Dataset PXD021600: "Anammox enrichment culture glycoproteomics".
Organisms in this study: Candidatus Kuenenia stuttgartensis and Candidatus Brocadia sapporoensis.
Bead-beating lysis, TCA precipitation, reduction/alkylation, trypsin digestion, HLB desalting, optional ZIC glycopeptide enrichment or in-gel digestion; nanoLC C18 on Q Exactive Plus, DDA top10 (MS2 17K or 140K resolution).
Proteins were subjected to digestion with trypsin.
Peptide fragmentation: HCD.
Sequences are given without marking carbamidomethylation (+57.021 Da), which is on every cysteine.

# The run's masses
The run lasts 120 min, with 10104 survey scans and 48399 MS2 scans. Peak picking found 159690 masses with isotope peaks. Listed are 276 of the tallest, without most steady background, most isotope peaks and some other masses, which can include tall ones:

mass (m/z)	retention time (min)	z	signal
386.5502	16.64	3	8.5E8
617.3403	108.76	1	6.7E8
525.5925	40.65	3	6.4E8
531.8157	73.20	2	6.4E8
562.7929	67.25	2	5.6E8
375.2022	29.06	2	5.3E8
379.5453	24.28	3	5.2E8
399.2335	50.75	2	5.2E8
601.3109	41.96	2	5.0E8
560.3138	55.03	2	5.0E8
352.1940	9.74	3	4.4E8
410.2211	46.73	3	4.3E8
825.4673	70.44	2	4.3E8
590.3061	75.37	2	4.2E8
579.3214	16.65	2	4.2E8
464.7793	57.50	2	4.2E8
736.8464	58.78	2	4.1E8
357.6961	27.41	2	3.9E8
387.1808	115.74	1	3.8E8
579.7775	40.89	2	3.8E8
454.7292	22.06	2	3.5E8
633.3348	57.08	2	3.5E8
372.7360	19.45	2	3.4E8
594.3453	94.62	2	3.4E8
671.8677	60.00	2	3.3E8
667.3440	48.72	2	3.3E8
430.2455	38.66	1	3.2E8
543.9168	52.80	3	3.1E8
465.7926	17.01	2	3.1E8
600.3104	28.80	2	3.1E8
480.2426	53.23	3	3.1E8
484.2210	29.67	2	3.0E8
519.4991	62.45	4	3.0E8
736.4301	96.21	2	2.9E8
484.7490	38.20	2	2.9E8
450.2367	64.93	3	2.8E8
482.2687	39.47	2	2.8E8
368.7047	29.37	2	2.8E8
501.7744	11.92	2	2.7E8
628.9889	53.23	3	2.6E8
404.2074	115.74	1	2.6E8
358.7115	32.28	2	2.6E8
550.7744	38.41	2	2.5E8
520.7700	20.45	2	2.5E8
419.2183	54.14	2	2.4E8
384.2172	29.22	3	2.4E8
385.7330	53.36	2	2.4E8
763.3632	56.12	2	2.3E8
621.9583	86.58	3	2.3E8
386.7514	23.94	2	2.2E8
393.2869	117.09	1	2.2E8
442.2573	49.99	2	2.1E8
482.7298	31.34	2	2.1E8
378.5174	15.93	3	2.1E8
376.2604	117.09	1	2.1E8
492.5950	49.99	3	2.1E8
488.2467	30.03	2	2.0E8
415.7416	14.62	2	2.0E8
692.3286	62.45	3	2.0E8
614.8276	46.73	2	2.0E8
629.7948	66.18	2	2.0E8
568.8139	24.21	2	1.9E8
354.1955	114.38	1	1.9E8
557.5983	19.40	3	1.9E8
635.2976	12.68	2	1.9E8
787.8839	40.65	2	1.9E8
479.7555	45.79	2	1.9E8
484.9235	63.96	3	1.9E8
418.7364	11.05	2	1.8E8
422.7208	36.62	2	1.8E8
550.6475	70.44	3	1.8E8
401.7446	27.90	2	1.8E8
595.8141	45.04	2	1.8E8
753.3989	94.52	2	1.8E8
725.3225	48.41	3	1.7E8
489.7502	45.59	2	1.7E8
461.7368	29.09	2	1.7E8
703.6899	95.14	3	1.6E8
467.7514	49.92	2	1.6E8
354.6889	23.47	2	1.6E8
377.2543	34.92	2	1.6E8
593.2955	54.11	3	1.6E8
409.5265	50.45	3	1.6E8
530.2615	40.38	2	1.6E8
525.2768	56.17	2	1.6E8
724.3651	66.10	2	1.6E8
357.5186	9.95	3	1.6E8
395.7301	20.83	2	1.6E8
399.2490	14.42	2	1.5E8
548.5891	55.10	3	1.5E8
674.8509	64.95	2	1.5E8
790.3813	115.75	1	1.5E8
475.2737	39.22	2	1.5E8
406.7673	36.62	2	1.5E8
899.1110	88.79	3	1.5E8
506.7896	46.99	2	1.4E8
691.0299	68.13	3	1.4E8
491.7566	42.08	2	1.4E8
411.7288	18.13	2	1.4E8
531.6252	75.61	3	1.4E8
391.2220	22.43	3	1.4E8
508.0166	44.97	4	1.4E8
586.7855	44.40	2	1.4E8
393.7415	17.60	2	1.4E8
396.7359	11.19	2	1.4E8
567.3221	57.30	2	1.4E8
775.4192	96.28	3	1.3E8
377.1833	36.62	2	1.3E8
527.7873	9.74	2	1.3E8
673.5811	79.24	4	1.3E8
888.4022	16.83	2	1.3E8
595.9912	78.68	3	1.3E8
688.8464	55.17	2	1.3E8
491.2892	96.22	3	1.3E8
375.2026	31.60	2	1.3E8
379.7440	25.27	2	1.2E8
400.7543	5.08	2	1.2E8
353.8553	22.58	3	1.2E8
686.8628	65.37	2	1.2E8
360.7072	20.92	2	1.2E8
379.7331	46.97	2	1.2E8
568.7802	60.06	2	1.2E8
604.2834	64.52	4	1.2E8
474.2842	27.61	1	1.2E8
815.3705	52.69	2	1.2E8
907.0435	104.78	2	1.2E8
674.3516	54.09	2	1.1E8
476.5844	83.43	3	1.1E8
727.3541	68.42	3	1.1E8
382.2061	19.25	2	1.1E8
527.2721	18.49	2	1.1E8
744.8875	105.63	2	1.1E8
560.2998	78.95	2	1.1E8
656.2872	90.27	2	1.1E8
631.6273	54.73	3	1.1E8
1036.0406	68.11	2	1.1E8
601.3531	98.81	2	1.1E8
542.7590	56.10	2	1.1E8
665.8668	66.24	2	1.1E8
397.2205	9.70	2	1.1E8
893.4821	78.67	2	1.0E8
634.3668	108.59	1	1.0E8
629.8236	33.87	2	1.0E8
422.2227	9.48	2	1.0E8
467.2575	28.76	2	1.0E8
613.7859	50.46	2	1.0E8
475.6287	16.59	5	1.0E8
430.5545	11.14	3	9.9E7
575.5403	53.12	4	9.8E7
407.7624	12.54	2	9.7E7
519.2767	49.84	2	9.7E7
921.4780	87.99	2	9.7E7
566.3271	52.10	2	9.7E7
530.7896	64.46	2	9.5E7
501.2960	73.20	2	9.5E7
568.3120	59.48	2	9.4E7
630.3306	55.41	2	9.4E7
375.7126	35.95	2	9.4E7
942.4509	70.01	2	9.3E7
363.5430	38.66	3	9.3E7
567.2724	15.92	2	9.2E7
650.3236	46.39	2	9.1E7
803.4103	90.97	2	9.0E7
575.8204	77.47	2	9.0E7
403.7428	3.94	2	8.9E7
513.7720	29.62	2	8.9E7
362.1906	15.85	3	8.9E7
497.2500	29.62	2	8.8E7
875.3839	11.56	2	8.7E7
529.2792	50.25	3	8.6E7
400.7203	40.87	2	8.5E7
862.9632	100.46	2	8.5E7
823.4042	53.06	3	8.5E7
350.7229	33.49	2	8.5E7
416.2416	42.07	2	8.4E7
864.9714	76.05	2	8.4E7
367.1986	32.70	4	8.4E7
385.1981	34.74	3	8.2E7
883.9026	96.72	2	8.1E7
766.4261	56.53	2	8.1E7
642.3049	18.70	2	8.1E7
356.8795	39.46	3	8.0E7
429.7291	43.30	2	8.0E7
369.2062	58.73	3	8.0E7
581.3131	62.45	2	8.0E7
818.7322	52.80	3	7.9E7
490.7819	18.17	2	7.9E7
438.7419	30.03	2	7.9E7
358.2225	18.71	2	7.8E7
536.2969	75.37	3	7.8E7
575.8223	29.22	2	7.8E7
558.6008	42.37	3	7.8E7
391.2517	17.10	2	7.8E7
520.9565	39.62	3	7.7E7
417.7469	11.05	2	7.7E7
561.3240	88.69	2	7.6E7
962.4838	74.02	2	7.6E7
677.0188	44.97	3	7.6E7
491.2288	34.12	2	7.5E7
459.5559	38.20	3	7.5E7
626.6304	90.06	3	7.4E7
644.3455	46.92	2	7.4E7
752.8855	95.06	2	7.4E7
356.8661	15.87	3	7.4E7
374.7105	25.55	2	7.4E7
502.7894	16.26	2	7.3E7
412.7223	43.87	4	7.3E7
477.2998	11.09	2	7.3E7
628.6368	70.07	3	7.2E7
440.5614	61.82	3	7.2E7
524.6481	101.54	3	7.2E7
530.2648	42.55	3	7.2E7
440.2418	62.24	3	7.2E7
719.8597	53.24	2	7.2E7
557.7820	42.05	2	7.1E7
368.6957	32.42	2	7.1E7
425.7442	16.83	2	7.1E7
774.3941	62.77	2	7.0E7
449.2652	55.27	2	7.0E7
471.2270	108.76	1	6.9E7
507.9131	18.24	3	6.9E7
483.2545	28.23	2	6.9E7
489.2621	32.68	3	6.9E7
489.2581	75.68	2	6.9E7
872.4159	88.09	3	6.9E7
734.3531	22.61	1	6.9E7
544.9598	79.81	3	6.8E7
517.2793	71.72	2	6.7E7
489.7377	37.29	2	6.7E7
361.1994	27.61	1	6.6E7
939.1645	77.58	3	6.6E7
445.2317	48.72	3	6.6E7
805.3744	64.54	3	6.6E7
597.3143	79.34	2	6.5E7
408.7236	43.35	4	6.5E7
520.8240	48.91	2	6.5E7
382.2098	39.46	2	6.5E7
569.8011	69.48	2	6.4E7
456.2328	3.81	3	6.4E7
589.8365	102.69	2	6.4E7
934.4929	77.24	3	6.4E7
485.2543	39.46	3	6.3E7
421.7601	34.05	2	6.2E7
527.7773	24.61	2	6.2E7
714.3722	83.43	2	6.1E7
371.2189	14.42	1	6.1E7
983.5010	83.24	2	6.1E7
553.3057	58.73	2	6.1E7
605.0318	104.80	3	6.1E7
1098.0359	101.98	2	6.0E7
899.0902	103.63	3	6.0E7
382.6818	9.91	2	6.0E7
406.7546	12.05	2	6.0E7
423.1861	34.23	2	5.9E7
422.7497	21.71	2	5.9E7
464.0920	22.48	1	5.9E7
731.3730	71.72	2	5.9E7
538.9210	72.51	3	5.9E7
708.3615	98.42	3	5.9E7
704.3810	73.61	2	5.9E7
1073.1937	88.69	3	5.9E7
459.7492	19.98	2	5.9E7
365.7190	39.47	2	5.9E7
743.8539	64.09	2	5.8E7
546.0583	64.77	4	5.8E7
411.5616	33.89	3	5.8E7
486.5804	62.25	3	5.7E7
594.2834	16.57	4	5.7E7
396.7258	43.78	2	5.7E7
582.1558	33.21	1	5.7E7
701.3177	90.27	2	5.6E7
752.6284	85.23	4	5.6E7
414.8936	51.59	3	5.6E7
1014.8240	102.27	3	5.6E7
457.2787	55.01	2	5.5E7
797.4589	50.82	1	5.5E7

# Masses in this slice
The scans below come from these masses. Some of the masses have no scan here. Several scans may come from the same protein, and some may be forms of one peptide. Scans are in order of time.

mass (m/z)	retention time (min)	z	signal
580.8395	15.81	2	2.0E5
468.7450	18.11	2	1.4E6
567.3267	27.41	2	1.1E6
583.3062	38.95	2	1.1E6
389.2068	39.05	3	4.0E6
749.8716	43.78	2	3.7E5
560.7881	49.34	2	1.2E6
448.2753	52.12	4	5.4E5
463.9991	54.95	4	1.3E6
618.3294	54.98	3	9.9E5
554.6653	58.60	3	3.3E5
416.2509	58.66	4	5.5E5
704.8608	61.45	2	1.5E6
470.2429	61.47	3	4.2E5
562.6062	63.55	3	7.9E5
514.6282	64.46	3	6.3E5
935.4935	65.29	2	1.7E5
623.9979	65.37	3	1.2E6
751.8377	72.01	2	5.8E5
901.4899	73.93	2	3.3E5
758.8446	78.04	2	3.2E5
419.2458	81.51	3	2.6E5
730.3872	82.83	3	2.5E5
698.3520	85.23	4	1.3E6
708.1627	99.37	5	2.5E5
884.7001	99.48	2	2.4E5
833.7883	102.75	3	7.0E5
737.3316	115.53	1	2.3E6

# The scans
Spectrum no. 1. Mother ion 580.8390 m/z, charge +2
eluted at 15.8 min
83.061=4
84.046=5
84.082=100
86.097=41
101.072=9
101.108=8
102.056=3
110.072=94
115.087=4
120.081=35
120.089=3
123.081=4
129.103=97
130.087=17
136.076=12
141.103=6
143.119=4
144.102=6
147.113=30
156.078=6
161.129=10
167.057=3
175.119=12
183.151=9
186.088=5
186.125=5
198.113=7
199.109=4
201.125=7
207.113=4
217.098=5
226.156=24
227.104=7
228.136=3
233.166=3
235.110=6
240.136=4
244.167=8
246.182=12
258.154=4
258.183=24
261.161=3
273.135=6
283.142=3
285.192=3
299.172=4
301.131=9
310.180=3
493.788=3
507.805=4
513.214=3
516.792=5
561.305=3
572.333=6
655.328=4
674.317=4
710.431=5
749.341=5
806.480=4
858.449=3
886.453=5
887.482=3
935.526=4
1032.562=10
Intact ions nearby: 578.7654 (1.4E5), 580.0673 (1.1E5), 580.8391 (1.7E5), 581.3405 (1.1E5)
Assignments:
84.05  E-18 immonium
84.08  K-17 immonium
86.10  L/I immonium
101.11  a1
102.06  E immonium
120.08  F immonium
129.10  y1-18
130.09  y1-17
147.11  y1
226.16  b2
246.18  y2
516.79  y9^2
674.32  internal PEDGKF
806.48  y7
935.53  y8
Candidate: KPEDGKFIVK (leaning)

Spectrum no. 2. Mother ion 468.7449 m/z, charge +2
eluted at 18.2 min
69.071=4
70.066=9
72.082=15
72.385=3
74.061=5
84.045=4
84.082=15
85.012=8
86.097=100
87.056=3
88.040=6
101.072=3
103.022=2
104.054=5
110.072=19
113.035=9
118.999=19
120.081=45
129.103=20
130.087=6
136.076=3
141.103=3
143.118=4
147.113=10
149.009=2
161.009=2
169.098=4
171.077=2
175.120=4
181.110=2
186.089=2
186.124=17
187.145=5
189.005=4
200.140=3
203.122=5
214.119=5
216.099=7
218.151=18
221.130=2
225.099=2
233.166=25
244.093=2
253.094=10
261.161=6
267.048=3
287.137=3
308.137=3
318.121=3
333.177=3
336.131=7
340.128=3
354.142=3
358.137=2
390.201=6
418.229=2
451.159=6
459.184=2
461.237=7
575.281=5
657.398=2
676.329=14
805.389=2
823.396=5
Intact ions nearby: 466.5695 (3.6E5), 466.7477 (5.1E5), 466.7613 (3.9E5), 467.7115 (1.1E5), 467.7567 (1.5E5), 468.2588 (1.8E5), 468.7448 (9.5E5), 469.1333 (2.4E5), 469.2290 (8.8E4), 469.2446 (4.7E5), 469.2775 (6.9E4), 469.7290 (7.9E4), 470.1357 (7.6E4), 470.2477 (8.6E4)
Assignments:
74.06  T immonium
84.08  K-17 immonium
86.10  L/I immonium
87.06  N immonium
88.04  D immonium
120.08  F immonium
129.10  y1-18
130.09  y1-17
147.11  y1
186.09  internal NA
200.14  y2-18
216.10  internal TN
218.15  y2
233.17  a2
244.09  internal AGD
261.16  b2
287.14  internal TNA
333.18  y3
358.14  internal NAGD
390.20  y4
461.24  y5
575.28  y6
676.33  y7
805.39  y8-18
823.40  y8
Candidate: IFTNAGDAK (confident)

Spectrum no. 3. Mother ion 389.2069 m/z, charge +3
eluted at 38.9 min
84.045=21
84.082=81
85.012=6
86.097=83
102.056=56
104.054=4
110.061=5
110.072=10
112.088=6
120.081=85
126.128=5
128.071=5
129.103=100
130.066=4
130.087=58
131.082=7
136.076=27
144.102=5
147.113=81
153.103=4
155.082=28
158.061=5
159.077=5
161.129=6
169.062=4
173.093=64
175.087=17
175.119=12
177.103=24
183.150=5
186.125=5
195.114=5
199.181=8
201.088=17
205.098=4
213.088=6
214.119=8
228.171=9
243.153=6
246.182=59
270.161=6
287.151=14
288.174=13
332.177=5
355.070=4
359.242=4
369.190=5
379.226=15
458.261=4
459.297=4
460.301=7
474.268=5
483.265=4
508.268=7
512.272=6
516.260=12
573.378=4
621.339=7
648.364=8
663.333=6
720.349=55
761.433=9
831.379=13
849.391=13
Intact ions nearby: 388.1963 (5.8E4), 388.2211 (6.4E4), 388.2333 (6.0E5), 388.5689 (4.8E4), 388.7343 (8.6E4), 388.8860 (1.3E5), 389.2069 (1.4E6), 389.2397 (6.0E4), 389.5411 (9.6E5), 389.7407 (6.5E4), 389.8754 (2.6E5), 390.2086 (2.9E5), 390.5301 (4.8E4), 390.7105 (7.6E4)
Assignments:
84.05  E-18 immonium
84.08  K-17 immonium
102.06  E immonium
112.09  R-17 immonium
120.08  F immonium
129.10  y1-18
130.09  y1-17
147.11  y1
173.09  a2
201.09  b2
228.17  y2-18
246.18  y2
369.19  internal RPD
458.26  y4
483.27  y8^2
508.27  internal GFFR
516.26  internal FRPD
761.43  y6
Candidate: AEGFFRPDVK (confident)

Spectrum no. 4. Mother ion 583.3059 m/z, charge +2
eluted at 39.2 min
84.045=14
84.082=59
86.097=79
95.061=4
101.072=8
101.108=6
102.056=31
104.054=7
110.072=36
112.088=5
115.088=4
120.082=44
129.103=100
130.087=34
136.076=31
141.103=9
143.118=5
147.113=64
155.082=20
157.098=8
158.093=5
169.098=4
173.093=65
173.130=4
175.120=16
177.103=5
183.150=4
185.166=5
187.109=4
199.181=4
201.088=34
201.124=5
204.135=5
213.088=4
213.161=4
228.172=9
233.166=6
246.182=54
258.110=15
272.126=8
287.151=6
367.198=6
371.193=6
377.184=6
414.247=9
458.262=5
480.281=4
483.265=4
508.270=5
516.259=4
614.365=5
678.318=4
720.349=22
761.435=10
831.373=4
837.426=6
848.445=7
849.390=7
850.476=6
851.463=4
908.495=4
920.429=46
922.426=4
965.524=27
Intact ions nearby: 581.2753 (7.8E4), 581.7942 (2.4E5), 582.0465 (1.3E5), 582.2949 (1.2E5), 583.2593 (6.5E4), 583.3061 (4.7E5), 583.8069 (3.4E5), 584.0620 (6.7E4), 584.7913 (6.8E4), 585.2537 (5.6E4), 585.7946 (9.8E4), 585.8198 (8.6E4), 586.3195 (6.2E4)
The same neutral mass as scan 3, at another charge and at about the same time. The peaks in common include that scan's b2, y1, y2, y4, y6 and y8^2.
Assignments:
84.05  E-18 immonium
84.08  K-17 immonium
101.11  K immonium
102.06  E immonium
112.09  R-17 immonium
120.08  F immonium
129.10  y1-18
130.09  y1-17
147.11  y1
173.09  a2
201.09  b2
228.17  y2-18
246.18  y2
258.11  b3
458.26  y4
483.27  y8^2
508.27  internal GFFR
516.26  internal FRPD
614.37  y5
761.44  y6
908.50  y7
920.43  b8
965.52  y8
Candidate: AEGFFRPDVK (confident)

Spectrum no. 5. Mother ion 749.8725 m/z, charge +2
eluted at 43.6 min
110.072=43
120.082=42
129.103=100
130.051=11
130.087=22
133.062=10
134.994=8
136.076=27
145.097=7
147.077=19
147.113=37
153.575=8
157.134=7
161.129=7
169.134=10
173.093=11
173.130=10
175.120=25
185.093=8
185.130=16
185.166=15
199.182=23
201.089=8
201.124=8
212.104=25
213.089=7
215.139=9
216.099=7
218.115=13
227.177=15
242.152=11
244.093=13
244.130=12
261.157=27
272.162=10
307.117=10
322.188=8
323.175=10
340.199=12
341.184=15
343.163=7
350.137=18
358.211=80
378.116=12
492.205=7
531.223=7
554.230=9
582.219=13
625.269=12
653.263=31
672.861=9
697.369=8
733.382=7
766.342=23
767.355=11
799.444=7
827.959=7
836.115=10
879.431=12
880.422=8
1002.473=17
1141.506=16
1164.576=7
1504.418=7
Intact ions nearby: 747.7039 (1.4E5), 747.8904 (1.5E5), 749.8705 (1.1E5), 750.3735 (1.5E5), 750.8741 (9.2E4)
Assignments:
110.07  H immonium
120.08  F immonium
129.10  y1-18
130.09  y1-17
147.11  y1
216.10  a2
244.09  b2
244.13  y2-17
261.16  y2
322.19  internal HAI
340.20  y3-18
341.18  y3-17
358.21  y3
554.23  a5
582.22  b5
625.27  a6
653.26  b6
733.38  y6
766.34  b7
879.43  b8
1141.51  b10
Candidate: DQSNHAILFDPNK (confident)

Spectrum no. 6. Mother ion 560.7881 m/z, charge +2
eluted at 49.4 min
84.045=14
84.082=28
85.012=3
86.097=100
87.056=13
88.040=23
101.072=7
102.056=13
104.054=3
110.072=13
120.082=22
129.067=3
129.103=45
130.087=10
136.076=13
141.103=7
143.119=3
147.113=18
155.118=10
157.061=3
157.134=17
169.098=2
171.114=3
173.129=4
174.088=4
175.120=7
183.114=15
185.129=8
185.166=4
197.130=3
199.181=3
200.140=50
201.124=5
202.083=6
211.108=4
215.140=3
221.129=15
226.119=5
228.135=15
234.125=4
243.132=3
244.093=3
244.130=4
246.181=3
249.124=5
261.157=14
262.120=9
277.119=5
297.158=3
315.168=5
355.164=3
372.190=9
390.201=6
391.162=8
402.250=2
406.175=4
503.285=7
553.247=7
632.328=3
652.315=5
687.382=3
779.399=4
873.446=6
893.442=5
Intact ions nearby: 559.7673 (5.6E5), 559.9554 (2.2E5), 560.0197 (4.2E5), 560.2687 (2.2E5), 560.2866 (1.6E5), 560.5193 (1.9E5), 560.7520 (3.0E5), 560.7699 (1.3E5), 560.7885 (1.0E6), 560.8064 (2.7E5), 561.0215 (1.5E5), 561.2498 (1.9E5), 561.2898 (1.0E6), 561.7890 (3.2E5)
Assignments:
84.05  E-18 immonium
84.08  K-17 immonium
86.10  L/I immonium
87.06  a1
102.06  E immonium
120.08  F immonium
129.10  y1-18
130.09  y1-17
147.11  y1
200.14  a2
211.11  b2-17
228.14  b2
234.13  internal NF-28
244.09  internal EN
244.13  y2-17
249.12  internal FE-28
261.16  y2
262.12  internal NF
277.12  internal FE
372.19  y3-18
390.20  y3
391.16  internal NFE
503.29  y4
632.33  y5
779.40  y6
893.44  y7
Candidate: NLNFEIENK (confident)

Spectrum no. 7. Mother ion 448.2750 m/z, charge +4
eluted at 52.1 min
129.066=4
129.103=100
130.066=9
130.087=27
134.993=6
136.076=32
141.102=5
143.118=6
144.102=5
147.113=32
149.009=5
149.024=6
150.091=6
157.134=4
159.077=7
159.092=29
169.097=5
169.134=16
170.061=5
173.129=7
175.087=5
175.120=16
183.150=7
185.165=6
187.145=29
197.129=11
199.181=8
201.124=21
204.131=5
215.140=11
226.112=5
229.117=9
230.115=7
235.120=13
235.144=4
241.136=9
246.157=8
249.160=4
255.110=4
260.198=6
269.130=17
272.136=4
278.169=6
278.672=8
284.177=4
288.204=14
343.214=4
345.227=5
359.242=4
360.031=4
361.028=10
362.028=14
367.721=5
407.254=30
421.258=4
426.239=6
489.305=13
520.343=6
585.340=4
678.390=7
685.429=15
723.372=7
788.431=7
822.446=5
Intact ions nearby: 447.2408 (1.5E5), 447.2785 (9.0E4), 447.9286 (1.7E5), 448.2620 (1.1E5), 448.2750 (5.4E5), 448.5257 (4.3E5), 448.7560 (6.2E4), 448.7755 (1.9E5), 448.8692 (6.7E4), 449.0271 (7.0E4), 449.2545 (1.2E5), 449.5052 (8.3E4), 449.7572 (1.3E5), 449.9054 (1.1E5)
Assignments:
129.10  y1-18
130.09  y1-17
147.11  y1
159.09  W immonium
260.20  y2
343.21  y7^2
489.31  y5
685.43  y7
Candidate: KTPHWLTIKPVTGAIK (fairly confident)

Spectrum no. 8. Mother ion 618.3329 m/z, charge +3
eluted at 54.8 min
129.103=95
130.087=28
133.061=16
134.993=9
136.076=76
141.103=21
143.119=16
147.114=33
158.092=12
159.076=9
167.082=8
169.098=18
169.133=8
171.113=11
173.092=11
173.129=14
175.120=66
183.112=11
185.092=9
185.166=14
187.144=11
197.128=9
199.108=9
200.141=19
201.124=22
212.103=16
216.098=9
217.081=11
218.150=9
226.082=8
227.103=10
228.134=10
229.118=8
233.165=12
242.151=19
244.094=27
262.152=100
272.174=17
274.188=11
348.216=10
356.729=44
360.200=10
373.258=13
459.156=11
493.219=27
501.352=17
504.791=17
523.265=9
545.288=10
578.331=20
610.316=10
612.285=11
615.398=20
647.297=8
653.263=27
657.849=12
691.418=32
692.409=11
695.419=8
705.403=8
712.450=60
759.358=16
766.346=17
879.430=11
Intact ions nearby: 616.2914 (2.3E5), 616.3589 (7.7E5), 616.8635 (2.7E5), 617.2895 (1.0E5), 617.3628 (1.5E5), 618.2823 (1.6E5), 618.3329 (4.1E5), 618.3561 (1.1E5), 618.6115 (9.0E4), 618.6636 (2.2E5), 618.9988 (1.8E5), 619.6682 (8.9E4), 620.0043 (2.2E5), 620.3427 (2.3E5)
Against scan 5, this peptide measures about 354.25 Da heavier. The peaks in common include that scan's b2, b6, b7 and b8. Moved by the same mass: that scan's y1 to 501.35 (y4 here), y2 to 615.40 (y5 here), y3 to 712.45 (y6 here).
Assignments:
158.09  y1-17
175.12  y1
216.10  a2
226.08  b2-18
244.09  b2
274.19  y2
348.22  y6-17^2
356.73  y6^2
373.26  y3
501.35  y4
615.40  y5
653.26  b6
695.42  y6-17
712.45  y6
766.35  b7
879.43  b8
Candidate: DQSNHAILFDPNKVVR (confident)

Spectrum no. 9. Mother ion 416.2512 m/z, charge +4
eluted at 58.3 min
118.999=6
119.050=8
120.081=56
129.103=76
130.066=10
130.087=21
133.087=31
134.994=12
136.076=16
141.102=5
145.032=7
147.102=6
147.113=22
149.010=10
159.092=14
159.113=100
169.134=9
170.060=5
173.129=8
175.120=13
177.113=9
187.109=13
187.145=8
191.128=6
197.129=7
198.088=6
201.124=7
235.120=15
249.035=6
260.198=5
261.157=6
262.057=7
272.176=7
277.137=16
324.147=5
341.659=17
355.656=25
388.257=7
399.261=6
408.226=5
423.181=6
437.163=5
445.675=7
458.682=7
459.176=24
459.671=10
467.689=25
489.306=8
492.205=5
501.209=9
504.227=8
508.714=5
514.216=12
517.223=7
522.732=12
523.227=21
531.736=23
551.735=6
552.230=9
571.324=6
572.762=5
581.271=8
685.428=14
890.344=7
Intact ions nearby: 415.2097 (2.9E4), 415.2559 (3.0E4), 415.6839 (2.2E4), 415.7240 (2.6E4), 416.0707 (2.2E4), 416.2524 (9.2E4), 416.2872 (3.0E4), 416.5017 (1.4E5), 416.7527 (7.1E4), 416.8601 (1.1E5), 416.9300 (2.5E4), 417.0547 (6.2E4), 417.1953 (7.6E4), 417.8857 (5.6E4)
Compared with scan 7, this peptide measures about 128.10 Da lighter. The peaks in common include that scan's y1, y2, y5 and y7.
Assignments:
129.10  y1-18
130.09  y1-17
147.11  y1
159.09  W immonium
260.20  y2
388.26  y4
489.31  y5
685.43  y7
Candidate: TPHWLTIKPVTGAIK (fairly confident)

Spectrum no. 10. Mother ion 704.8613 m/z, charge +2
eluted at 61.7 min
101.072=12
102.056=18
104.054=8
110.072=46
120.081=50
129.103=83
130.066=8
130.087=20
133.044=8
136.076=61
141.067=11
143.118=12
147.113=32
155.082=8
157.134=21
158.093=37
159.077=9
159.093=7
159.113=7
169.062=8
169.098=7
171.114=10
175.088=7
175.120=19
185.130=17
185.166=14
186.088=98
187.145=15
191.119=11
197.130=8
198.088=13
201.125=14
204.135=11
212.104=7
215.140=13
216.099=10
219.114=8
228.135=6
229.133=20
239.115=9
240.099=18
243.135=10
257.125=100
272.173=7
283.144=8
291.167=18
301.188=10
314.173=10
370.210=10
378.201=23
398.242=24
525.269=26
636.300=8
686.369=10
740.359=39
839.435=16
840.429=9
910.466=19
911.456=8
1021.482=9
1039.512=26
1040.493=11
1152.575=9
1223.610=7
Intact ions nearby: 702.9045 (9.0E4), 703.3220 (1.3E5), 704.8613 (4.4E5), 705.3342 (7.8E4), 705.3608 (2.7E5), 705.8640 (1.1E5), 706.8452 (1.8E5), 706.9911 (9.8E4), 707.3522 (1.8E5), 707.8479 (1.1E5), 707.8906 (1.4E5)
Assignments:
101.07  Q immonium
102.06  E immonium
120.08  F immonium
129.10  y1-18
130.09  y1-17
143.12  internal AV-28
147.11  y1
157.13  internal AI-28
158.09  a2
169.06  b2-17
171.11  internal AV
185.13  internal AI
186.09  b2
198.09  internal SQ-18
204.14  y2
215.14  internal IE-28
216.10  internal SQ
229.13  a3
239.12  b3-18
240.10  b3-17
243.14  internal IE
257.13  b3
291.17  y3
314.17  internal AIE
370.21  b4
378.20  y4
525.27  y5
636.30  y6-17
740.36  y7
839.44  y8
910.47  y9
1039.51  y10
Candidate: NAAIEAVSQFSSGK (confident)

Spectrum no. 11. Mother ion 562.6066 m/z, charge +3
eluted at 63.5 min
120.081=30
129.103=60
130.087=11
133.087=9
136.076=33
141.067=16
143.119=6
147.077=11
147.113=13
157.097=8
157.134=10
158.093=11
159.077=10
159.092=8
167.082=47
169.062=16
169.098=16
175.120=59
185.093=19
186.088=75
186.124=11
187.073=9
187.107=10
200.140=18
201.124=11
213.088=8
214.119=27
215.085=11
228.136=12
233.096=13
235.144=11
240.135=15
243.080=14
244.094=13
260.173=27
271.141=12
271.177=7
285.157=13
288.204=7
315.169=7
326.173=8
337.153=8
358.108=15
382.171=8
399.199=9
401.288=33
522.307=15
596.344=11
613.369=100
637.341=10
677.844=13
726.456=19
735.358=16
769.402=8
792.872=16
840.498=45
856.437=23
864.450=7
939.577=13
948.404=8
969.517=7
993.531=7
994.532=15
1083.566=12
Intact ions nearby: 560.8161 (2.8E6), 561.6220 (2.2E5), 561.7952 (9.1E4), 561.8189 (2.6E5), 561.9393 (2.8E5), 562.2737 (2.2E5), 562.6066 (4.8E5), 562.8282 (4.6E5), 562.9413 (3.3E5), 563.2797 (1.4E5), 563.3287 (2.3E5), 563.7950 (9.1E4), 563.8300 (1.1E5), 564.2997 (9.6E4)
Assignments:
120.08  F immonium
136.08  Y immonium
158.09  y1-17
175.12  y1
187.11  a2
271.18  y2-17
288.20  y2
522.31  y4
677.84  y11^2
735.36  y12^2
792.87  y13^2
Candidate: VDDFIREGDDYAIR picked at isotope +2 (confident)

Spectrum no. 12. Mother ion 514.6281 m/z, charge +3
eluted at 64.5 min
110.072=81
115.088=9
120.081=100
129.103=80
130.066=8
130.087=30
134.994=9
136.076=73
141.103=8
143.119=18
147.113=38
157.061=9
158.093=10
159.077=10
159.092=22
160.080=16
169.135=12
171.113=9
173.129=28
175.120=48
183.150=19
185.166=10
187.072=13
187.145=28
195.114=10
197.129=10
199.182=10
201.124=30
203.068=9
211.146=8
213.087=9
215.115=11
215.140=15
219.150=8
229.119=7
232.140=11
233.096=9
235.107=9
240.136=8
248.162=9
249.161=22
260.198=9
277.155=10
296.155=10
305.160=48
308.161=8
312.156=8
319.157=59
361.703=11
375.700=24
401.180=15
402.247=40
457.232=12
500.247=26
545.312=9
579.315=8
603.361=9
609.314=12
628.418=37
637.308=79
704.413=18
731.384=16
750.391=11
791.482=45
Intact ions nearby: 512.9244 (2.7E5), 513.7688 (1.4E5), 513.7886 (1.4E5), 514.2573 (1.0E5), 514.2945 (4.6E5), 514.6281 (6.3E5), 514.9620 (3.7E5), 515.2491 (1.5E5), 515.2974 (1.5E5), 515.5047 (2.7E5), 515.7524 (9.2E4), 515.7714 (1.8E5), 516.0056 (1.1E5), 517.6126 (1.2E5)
Assignments:
110.07  H immonium
136.08  Y immonium
143.12  internal LG-28
158.09  y1-17
171.11  internal LG
175.12  y1
215.12  y2-17
232.14  y2
249.16  internal IY-28
277.16  internal IY
319.16  b5^2
375.70  b6^2
401.18  b3
402.25  y4
457.23  b7^2
500.25  b4
609.31  a5
628.42  y6
637.31  b5
750.39  b6
791.48  y7
Candidate: ERDVHIYILGIGR picked at isotope +1 (confident)

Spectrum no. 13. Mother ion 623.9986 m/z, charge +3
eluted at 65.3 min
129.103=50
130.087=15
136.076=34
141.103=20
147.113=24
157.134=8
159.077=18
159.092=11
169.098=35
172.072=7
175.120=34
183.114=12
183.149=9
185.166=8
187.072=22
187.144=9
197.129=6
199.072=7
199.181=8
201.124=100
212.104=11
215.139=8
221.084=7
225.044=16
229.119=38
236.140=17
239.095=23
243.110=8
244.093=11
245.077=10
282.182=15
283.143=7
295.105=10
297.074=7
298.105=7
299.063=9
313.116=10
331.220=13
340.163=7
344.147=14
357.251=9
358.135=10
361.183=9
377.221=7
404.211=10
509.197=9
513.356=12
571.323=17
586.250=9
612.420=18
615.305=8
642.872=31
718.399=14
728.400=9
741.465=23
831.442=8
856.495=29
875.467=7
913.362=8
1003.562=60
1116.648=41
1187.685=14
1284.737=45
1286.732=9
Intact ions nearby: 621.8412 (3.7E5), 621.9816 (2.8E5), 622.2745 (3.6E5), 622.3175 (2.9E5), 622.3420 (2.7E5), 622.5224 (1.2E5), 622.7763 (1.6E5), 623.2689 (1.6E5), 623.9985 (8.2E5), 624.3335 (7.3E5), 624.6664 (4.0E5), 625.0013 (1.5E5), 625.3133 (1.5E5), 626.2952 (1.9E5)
Assignments:
129.10  y1-18
130.09  y1-17
141.10  internal PA-28
147.11  y1
159.08  internal DA-28
169.10  internal PA
172.07  internal GN
187.07  internal DA
201.12  a2
212.10  internal NP
229.12  b2
243.11  internal AGN
244.09  internal DAG
245.08  internal ED
282.18  internal PAL
283.14  internal NPA
340.16  internal AGNP
344.15  b3
357.25  y3
358.14  internal DAGN
513.36  y4
586.25  b6
612.42  y5
642.87  y11^2
728.40  y13^2
741.47  y6
856.50  y7
1003.56  y8
1116.65  y9
1187.69  y10
1284.74  y11
Candidate: VEDAGNPALFDEVRPIK (confident)

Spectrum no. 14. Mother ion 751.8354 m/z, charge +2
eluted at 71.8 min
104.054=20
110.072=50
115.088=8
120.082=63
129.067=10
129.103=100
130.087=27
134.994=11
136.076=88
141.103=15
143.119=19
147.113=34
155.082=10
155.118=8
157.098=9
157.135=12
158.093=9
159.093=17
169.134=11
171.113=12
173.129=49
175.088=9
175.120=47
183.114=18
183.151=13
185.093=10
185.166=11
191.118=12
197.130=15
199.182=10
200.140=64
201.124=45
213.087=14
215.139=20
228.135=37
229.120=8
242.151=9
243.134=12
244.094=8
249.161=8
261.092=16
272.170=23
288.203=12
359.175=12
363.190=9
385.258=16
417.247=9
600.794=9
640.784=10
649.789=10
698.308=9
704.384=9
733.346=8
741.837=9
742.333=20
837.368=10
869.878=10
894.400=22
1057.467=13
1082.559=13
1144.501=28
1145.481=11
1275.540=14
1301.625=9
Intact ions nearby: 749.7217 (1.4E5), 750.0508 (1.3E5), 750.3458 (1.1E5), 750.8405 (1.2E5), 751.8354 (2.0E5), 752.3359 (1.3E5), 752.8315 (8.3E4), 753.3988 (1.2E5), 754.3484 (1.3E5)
Assignments:
104.05  M immonium
136.08  Y immonium
158.09  y1-17
175.12  y1
200.14  a2
228.14  b2
288.20  y2
359.18  b3
417.25  y3
894.40  y8
1057.47  y9
1144.50  y10
1275.54  y11
Candidate: NLMSYGSSMDELR (confident)

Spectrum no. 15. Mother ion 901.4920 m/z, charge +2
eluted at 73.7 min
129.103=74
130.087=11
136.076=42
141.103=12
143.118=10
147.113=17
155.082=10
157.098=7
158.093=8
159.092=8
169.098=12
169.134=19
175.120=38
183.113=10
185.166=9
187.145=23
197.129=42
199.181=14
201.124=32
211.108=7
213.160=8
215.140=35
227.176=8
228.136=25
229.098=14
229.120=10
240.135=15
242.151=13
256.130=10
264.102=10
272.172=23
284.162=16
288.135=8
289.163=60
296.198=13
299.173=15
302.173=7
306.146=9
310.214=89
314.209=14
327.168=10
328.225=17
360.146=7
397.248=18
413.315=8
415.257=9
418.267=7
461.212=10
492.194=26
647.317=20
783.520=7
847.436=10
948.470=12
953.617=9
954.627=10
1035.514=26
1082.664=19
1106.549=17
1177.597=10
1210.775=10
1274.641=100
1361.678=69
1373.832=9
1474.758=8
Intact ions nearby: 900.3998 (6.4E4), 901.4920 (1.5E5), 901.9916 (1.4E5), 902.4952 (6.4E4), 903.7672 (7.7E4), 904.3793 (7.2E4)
Assignments:
129.10  internal VG-28
141.10  internal PA-28
157.10  internal VG
158.09  y1-17
169.10  internal PA
175.12  y1
183.11  internal IS-18
187.15  a2
197.13  b2-18
199.18  internal LI-28
201.12  internal IS
215.14  b2
227.18  internal LI
240.14  internal PAA
256.13  internal SPA
284.16  internal TSI-18
289.16  y2
296.20  internal LIS-18
302.17  internal TSI
310.21  b3-18
314.21  internal LIS
327.17  internal SPAA
328.23  b3
415.26  internal TLIS
461.21  y4
647.32  y6
847.44  y8
1035.51  y10
1106.55  y11
1177.60  y12
1274.64  y13
1361.68  y14
1474.76  y15
Candidate: LTLISPAASTSISVGDNR (tentative); or LTLISPAASTSLSVGDNR (tentative)
Leucine and isoleucine cannot be told apart here.

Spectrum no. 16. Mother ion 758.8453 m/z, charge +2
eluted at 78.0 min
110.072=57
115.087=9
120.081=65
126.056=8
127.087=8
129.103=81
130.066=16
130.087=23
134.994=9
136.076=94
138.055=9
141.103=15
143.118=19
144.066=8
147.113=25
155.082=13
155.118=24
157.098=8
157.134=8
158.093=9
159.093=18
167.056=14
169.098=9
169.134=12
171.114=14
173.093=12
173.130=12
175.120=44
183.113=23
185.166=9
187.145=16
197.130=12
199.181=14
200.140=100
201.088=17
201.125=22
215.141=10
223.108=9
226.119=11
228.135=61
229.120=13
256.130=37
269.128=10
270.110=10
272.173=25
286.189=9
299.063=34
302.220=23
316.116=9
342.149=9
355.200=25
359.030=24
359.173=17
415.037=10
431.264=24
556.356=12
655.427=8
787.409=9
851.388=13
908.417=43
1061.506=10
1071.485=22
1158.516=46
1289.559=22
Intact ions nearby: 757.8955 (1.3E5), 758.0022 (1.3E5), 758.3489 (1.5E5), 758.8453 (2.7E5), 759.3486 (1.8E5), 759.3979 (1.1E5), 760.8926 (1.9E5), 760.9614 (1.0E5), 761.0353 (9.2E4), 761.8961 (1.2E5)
Compared with scan 14, this peptide measures about 14.02 Da heavier. The peaks in common include scan 14's b2, b3 and y1. Shifted by that mass: that scan's y3 to 431.26, y8 to 908.42, y9 to 1071.49, y10 to 1158.52, y11 to 1289.56.
Assignments:
136.08  Y immonium
158.09  y1-17
175.12  y1
200.14  a2
228.14  b2
342.15  b3-17
359.17  b3
431.26  y3
851.39  y7
908.42  y8
1071.49  y9
1158.52  y10
1289.56  y11
Candidate: NLMSYGSSMDE[Methyl]LR (leaning)

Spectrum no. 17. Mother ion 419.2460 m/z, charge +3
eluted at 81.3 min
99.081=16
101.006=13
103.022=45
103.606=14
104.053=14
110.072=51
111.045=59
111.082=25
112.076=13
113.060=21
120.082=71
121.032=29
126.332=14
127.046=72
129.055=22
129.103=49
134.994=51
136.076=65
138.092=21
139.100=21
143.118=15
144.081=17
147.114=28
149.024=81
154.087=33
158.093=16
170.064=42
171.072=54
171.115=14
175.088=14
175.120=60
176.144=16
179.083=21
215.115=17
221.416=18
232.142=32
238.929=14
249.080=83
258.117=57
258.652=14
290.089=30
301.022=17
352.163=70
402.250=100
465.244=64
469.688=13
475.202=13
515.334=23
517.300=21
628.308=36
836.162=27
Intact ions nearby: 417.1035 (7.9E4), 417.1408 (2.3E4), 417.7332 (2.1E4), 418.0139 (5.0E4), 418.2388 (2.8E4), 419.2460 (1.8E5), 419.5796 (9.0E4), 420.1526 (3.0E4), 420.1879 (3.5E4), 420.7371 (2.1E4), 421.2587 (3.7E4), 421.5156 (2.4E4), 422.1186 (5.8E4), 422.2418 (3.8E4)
Assignments:
110.07  H immonium
136.08  Y immonium
158.09  y1-17
175.12  y1
215.12  y2-17
232.14  y2
352.16  b3
402.25  y4
465.24  b4
515.33  y5
628.31  b5
Candidate: DVHIYILGIGR (confident)

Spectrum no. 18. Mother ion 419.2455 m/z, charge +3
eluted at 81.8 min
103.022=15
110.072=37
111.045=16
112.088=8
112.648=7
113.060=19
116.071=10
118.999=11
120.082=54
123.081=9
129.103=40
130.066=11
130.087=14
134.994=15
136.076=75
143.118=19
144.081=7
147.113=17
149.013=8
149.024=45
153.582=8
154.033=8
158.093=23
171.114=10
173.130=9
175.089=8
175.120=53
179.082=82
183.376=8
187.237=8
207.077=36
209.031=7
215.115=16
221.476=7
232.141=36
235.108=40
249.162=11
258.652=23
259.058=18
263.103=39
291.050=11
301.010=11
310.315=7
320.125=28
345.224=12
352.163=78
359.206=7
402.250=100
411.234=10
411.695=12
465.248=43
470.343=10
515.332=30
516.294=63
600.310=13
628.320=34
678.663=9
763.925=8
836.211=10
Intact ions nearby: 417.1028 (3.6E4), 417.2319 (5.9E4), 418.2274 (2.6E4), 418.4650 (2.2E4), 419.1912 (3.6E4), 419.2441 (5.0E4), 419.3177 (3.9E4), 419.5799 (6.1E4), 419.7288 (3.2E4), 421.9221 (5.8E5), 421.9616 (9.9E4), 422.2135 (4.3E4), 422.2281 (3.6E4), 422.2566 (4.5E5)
The same precursor as scan 17 and at about the same time. Shared peaks include scan 17's b3, b4, y1, y2, y4 and y5.
Assignments:
110.07  H immonium
112.09  R-17 immonium
136.08  Y immonium
158.09  y1-17
175.12  y1
215.12  y2-17
232.14  y2
345.22  y3
352.16  b3
402.25  y4
465.25  b4
515.33  y5
Candidate: DVHIYILGIGR (confident)

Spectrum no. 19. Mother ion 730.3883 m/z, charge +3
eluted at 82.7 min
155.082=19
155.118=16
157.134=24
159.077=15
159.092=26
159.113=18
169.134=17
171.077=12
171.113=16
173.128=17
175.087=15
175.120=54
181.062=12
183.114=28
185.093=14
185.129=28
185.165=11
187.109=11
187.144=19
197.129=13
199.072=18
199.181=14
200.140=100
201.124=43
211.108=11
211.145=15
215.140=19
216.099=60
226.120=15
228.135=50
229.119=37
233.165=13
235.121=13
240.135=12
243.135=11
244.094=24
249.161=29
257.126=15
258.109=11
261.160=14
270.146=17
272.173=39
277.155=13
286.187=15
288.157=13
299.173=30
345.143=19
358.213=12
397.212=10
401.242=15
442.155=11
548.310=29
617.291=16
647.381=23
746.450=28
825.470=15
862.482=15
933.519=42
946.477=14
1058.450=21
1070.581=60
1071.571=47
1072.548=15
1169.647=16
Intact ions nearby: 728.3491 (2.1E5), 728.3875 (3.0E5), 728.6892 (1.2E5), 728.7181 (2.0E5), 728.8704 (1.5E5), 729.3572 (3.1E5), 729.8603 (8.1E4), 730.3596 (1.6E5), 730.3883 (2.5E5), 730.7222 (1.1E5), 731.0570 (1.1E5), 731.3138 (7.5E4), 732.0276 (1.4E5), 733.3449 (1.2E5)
Assignments:
175.12  y1
200.14  a2
211.11  b2-17
216.10  internal TGG
228.14  b2
299.17  b3
345.14  internal ETGG
862.48  y7
933.52  y8
1070.58  y9
1169.65  y10
Candidate: NIALETGGTYVHAE[Methyl]NIAVFR (tentative)

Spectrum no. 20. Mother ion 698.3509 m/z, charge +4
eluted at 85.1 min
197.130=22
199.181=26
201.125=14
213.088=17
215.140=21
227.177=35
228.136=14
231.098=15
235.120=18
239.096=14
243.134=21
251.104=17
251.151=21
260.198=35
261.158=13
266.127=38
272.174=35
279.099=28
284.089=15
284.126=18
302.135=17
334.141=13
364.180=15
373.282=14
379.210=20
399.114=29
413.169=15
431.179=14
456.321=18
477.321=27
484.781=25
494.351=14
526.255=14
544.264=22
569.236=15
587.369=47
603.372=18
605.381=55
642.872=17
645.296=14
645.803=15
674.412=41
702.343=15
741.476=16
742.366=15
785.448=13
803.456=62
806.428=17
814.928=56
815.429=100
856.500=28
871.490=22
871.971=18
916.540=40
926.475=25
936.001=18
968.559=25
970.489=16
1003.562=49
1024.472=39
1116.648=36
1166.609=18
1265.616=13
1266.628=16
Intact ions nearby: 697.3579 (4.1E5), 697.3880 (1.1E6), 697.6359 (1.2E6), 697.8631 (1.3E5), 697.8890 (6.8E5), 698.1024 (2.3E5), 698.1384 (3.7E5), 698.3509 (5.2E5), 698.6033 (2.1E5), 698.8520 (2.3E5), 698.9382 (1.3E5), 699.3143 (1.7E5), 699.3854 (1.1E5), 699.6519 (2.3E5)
Assignments:
260.20  y2
284.09  b3-18
399.11  b4-18
642.87  y11^2
856.50  y7
1003.56  y8
1116.65  y9
1265.62  b23^2
Candidate: EGDDYAIRVEDAGNPALFDEVRPIK picked at isotope +1 (tentative); or EGDDYAIRVEDAGN[Deamidated]PALFDEVRPIK (doubtful)
Deamidation and a 13C precursor both add about 1 Da.

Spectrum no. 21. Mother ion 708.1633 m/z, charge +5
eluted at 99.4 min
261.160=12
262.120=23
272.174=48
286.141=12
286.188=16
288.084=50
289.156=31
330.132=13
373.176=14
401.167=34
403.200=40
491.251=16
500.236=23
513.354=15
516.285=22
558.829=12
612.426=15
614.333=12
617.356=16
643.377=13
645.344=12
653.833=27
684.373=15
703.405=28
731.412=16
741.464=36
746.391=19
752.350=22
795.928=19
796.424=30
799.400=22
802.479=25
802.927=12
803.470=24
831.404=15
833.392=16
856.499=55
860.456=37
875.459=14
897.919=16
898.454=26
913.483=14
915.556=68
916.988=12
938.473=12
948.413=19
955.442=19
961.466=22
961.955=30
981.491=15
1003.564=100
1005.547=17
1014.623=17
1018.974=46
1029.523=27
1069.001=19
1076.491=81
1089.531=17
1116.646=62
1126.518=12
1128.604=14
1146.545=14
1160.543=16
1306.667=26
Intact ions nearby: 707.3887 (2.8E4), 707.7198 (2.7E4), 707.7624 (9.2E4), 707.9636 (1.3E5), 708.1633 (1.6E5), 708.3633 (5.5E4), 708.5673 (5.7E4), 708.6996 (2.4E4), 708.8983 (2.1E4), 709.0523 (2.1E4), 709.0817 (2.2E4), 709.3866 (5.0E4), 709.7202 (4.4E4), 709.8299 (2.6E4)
Assignments:
288.08  internal GDD
330.13  b3
513.35  y4
558.83  y9^2
612.43  y5
741.46  y6
746.39  b6
833.39  b14^2
856.50  y7
1003.56  y8
1069.00  b19^2
1116.65  y9
Candidate: VDDFIREGDDYAIRVEDAGNPALFDEVRPIK picked at isotope +2 (leaning); or VDDFIREGDDYAIRVEDAGN[Deamidated]PALFDEVRPIK picked at isotope +1 (doubtful)
Deamidation and a 13C precursor both add about 1 Da.

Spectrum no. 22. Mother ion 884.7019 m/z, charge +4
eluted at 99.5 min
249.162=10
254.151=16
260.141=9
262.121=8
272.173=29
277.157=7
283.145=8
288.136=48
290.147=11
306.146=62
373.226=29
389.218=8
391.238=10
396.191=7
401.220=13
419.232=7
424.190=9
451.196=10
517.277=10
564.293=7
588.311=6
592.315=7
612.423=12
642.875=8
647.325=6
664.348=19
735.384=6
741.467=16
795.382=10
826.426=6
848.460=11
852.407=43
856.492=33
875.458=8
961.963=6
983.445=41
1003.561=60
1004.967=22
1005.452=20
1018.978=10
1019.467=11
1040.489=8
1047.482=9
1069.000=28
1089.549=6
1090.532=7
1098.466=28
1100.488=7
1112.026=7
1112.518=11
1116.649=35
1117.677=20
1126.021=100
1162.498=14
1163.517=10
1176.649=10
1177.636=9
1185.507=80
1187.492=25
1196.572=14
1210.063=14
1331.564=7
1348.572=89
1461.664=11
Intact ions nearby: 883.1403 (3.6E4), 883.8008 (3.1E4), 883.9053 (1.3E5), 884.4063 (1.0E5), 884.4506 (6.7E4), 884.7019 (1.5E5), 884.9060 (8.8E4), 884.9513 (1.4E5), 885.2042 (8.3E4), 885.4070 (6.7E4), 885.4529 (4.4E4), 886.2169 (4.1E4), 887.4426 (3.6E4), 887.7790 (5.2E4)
Assignments:
612.42  y5
642.88  y11^2
741.47  y6
856.49  y7
1003.56  y8
1004.97  b17^2
1040.49  b18^2
1047.48  b9
1069.00  b19^2
1116.65  y9
1126.02  b20^2
1162.50  b10
1210.06  b22^2
Candidate: VDDFIREGDDYAIRVEDAGNPALFDEVRPIK picked at isotope +1 (fairly confident)

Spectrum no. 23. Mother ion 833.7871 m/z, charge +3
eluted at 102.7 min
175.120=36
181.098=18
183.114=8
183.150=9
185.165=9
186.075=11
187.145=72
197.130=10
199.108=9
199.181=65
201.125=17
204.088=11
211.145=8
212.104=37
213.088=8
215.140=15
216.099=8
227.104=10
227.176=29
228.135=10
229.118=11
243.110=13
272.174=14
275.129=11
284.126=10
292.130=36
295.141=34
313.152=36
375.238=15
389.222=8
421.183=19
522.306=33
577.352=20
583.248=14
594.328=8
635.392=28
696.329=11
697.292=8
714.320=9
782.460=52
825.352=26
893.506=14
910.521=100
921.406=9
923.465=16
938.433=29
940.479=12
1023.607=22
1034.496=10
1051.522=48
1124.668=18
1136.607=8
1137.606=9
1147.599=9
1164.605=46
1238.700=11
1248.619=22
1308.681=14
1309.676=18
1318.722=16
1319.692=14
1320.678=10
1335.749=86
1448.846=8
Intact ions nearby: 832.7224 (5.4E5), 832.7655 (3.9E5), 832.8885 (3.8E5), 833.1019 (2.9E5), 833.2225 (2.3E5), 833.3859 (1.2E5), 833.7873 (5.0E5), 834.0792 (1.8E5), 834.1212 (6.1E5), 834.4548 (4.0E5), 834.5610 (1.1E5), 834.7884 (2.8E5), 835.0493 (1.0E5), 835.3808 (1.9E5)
Assignments:
175.12  y1
183.11  internal SL-18
183.15  internal IP-28
187.15  internal TI-28
197.13  internal TI-18
199.18  a2
201.13  internal SL
211.15  internal IP
212.10  internal PN
215.14  internal TI
216.10  internal NT
227.18  b2
228.14  internal LN
243.11  internal NQ
295.14  internal PNT-18
313.15  internal PNT
375.24  y3
389.22  internal IQF
522.31  y4
635.39  y5
782.46  y6
910.52  y7
923.47  b8
1023.61  y8
1034.50  b9-17
1051.52  b9
1124.67  y9
1136.61  a10
1137.61  a10 iso1
1164.61  b10
1238.70  y10
1318.72  y11-17
1335.75  y11
1448.85  y12
Candidate: ILNQTTDHQIPNTIQFIFSLR (confident)

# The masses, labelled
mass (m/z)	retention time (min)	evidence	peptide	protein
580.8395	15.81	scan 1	KPEDGKFIVK (uncertain)	VWFA domain-containing protein (Q1PXY1), if the peptide is right
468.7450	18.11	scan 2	IFTNAGDAK	VWFA domain-containing protein (Q1PXY1)
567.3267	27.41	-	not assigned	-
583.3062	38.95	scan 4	AEGFFRPDVK	VWFA domain-containing protein (Q1PXY1)
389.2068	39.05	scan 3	AEGFFRPDVK	VWFA domain-containing protein (Q1PXY1)
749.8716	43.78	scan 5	DQSNHAILFDPNK	VWFA domain-containing protein (Q1PXY1)
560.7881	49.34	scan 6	NLNFEIENK	VWFA domain-containing protein (Q1PXY1)
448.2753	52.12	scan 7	KTPHWLTIKPVTGAIK	VWFA domain-containing protein (Q1PXY1)
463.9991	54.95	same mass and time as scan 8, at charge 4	DQSNHAILFDPNKVVR	VWFA domain-containing protein (Q1PXY1)
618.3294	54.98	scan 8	DQSNHAILFDPNKVVR	VWFA domain-containing protein (Q1PXY1)
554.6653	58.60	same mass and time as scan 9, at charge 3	TPHWLTIKPVTGAIK	VWFA domain-containing protein (Q1PXY1)
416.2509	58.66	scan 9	TPHWLTIKPVTGAIK	VWFA domain-containing protein (Q1PXY1)
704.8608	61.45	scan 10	NAAIEAVSQFSSGK	VWFA domain-containing protein (Q1PXY1)
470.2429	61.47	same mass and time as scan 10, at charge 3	NAAIEAVSQFSSGK	VWFA domain-containing protein (Q1PXY1)
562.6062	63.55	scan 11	VDDFIREGDDYAIR picked at isotope +2	VWFA domain-containing protein (Q1PXY1)
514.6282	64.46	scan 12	ERDVHIYILGIGR picked at isotope +1	VWFA domain-containing protein (Q1PXY1)
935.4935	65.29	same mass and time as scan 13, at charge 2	VEDAGNPALFDEVRPIK	VWFA domain-containing protein (Q1PXY1)
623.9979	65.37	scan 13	VEDAGNPALFDEVRPIK	VWFA domain-containing protein (Q1PXY1)
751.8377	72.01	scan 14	NLMSYGSSMDELR	VWFA domain-containing protein (Q1PXY1)
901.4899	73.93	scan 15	LTLISPAASTSISVGDNR (I or L uncertain)	VWFA domain-containing protein (Q1PXY1)
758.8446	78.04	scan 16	NLMSYGSSMDE[Methyl]LR (uncertain)	VWFA domain-containing protein (Q1PXY1), if the peptide is right
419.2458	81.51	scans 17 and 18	DVHIYILGIGR	VWFA domain-containing protein (Q1PXY1)
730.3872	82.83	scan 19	NIALETGGTYVHAE[Methyl]NIAVFR (only a guess)	VWFA domain-containing protein (Q1PXY1), if the peptide is right
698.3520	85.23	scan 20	EGDDYAIRVEDAGNPALFDEVRPIK picked at isotope +1 (uncertain)	VWFA domain-containing protein (Q1PXY1)
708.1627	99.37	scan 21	VDDFIREGDDYAIRVEDAGNPALFDEVRPIK picked at isotope +2 (uncertain)	VWFA domain-containing protein (Q1PXY1)
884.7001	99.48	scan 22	VDDFIREGDDYAIRVEDAGNPALFDEVRPIK picked at isotope +1	VWFA domain-containing protein (Q1PXY1)
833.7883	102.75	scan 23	ILNQTTDHQIPNTIQFIFSLR	VWFA domain-containing protein (Q1PXY1)
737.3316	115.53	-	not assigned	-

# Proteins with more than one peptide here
- Scans 2, 3, 4, 5, 6, 7, 8, 9, 10, 11, 12, 13, 14, 15, 17, 18, 20, 21, 22 and 23: 17 peptides of VWFA domain-containing protein (KsCSTR_03400, Q1PXY1, Kuenenia stuttgartiensis). These scans cover residues 74-108, 121-142, 154-171, 219-249, 259-295, 386-399 and 454-466 of its 701 residues. Scans 1, 16 and 19 may belong here too.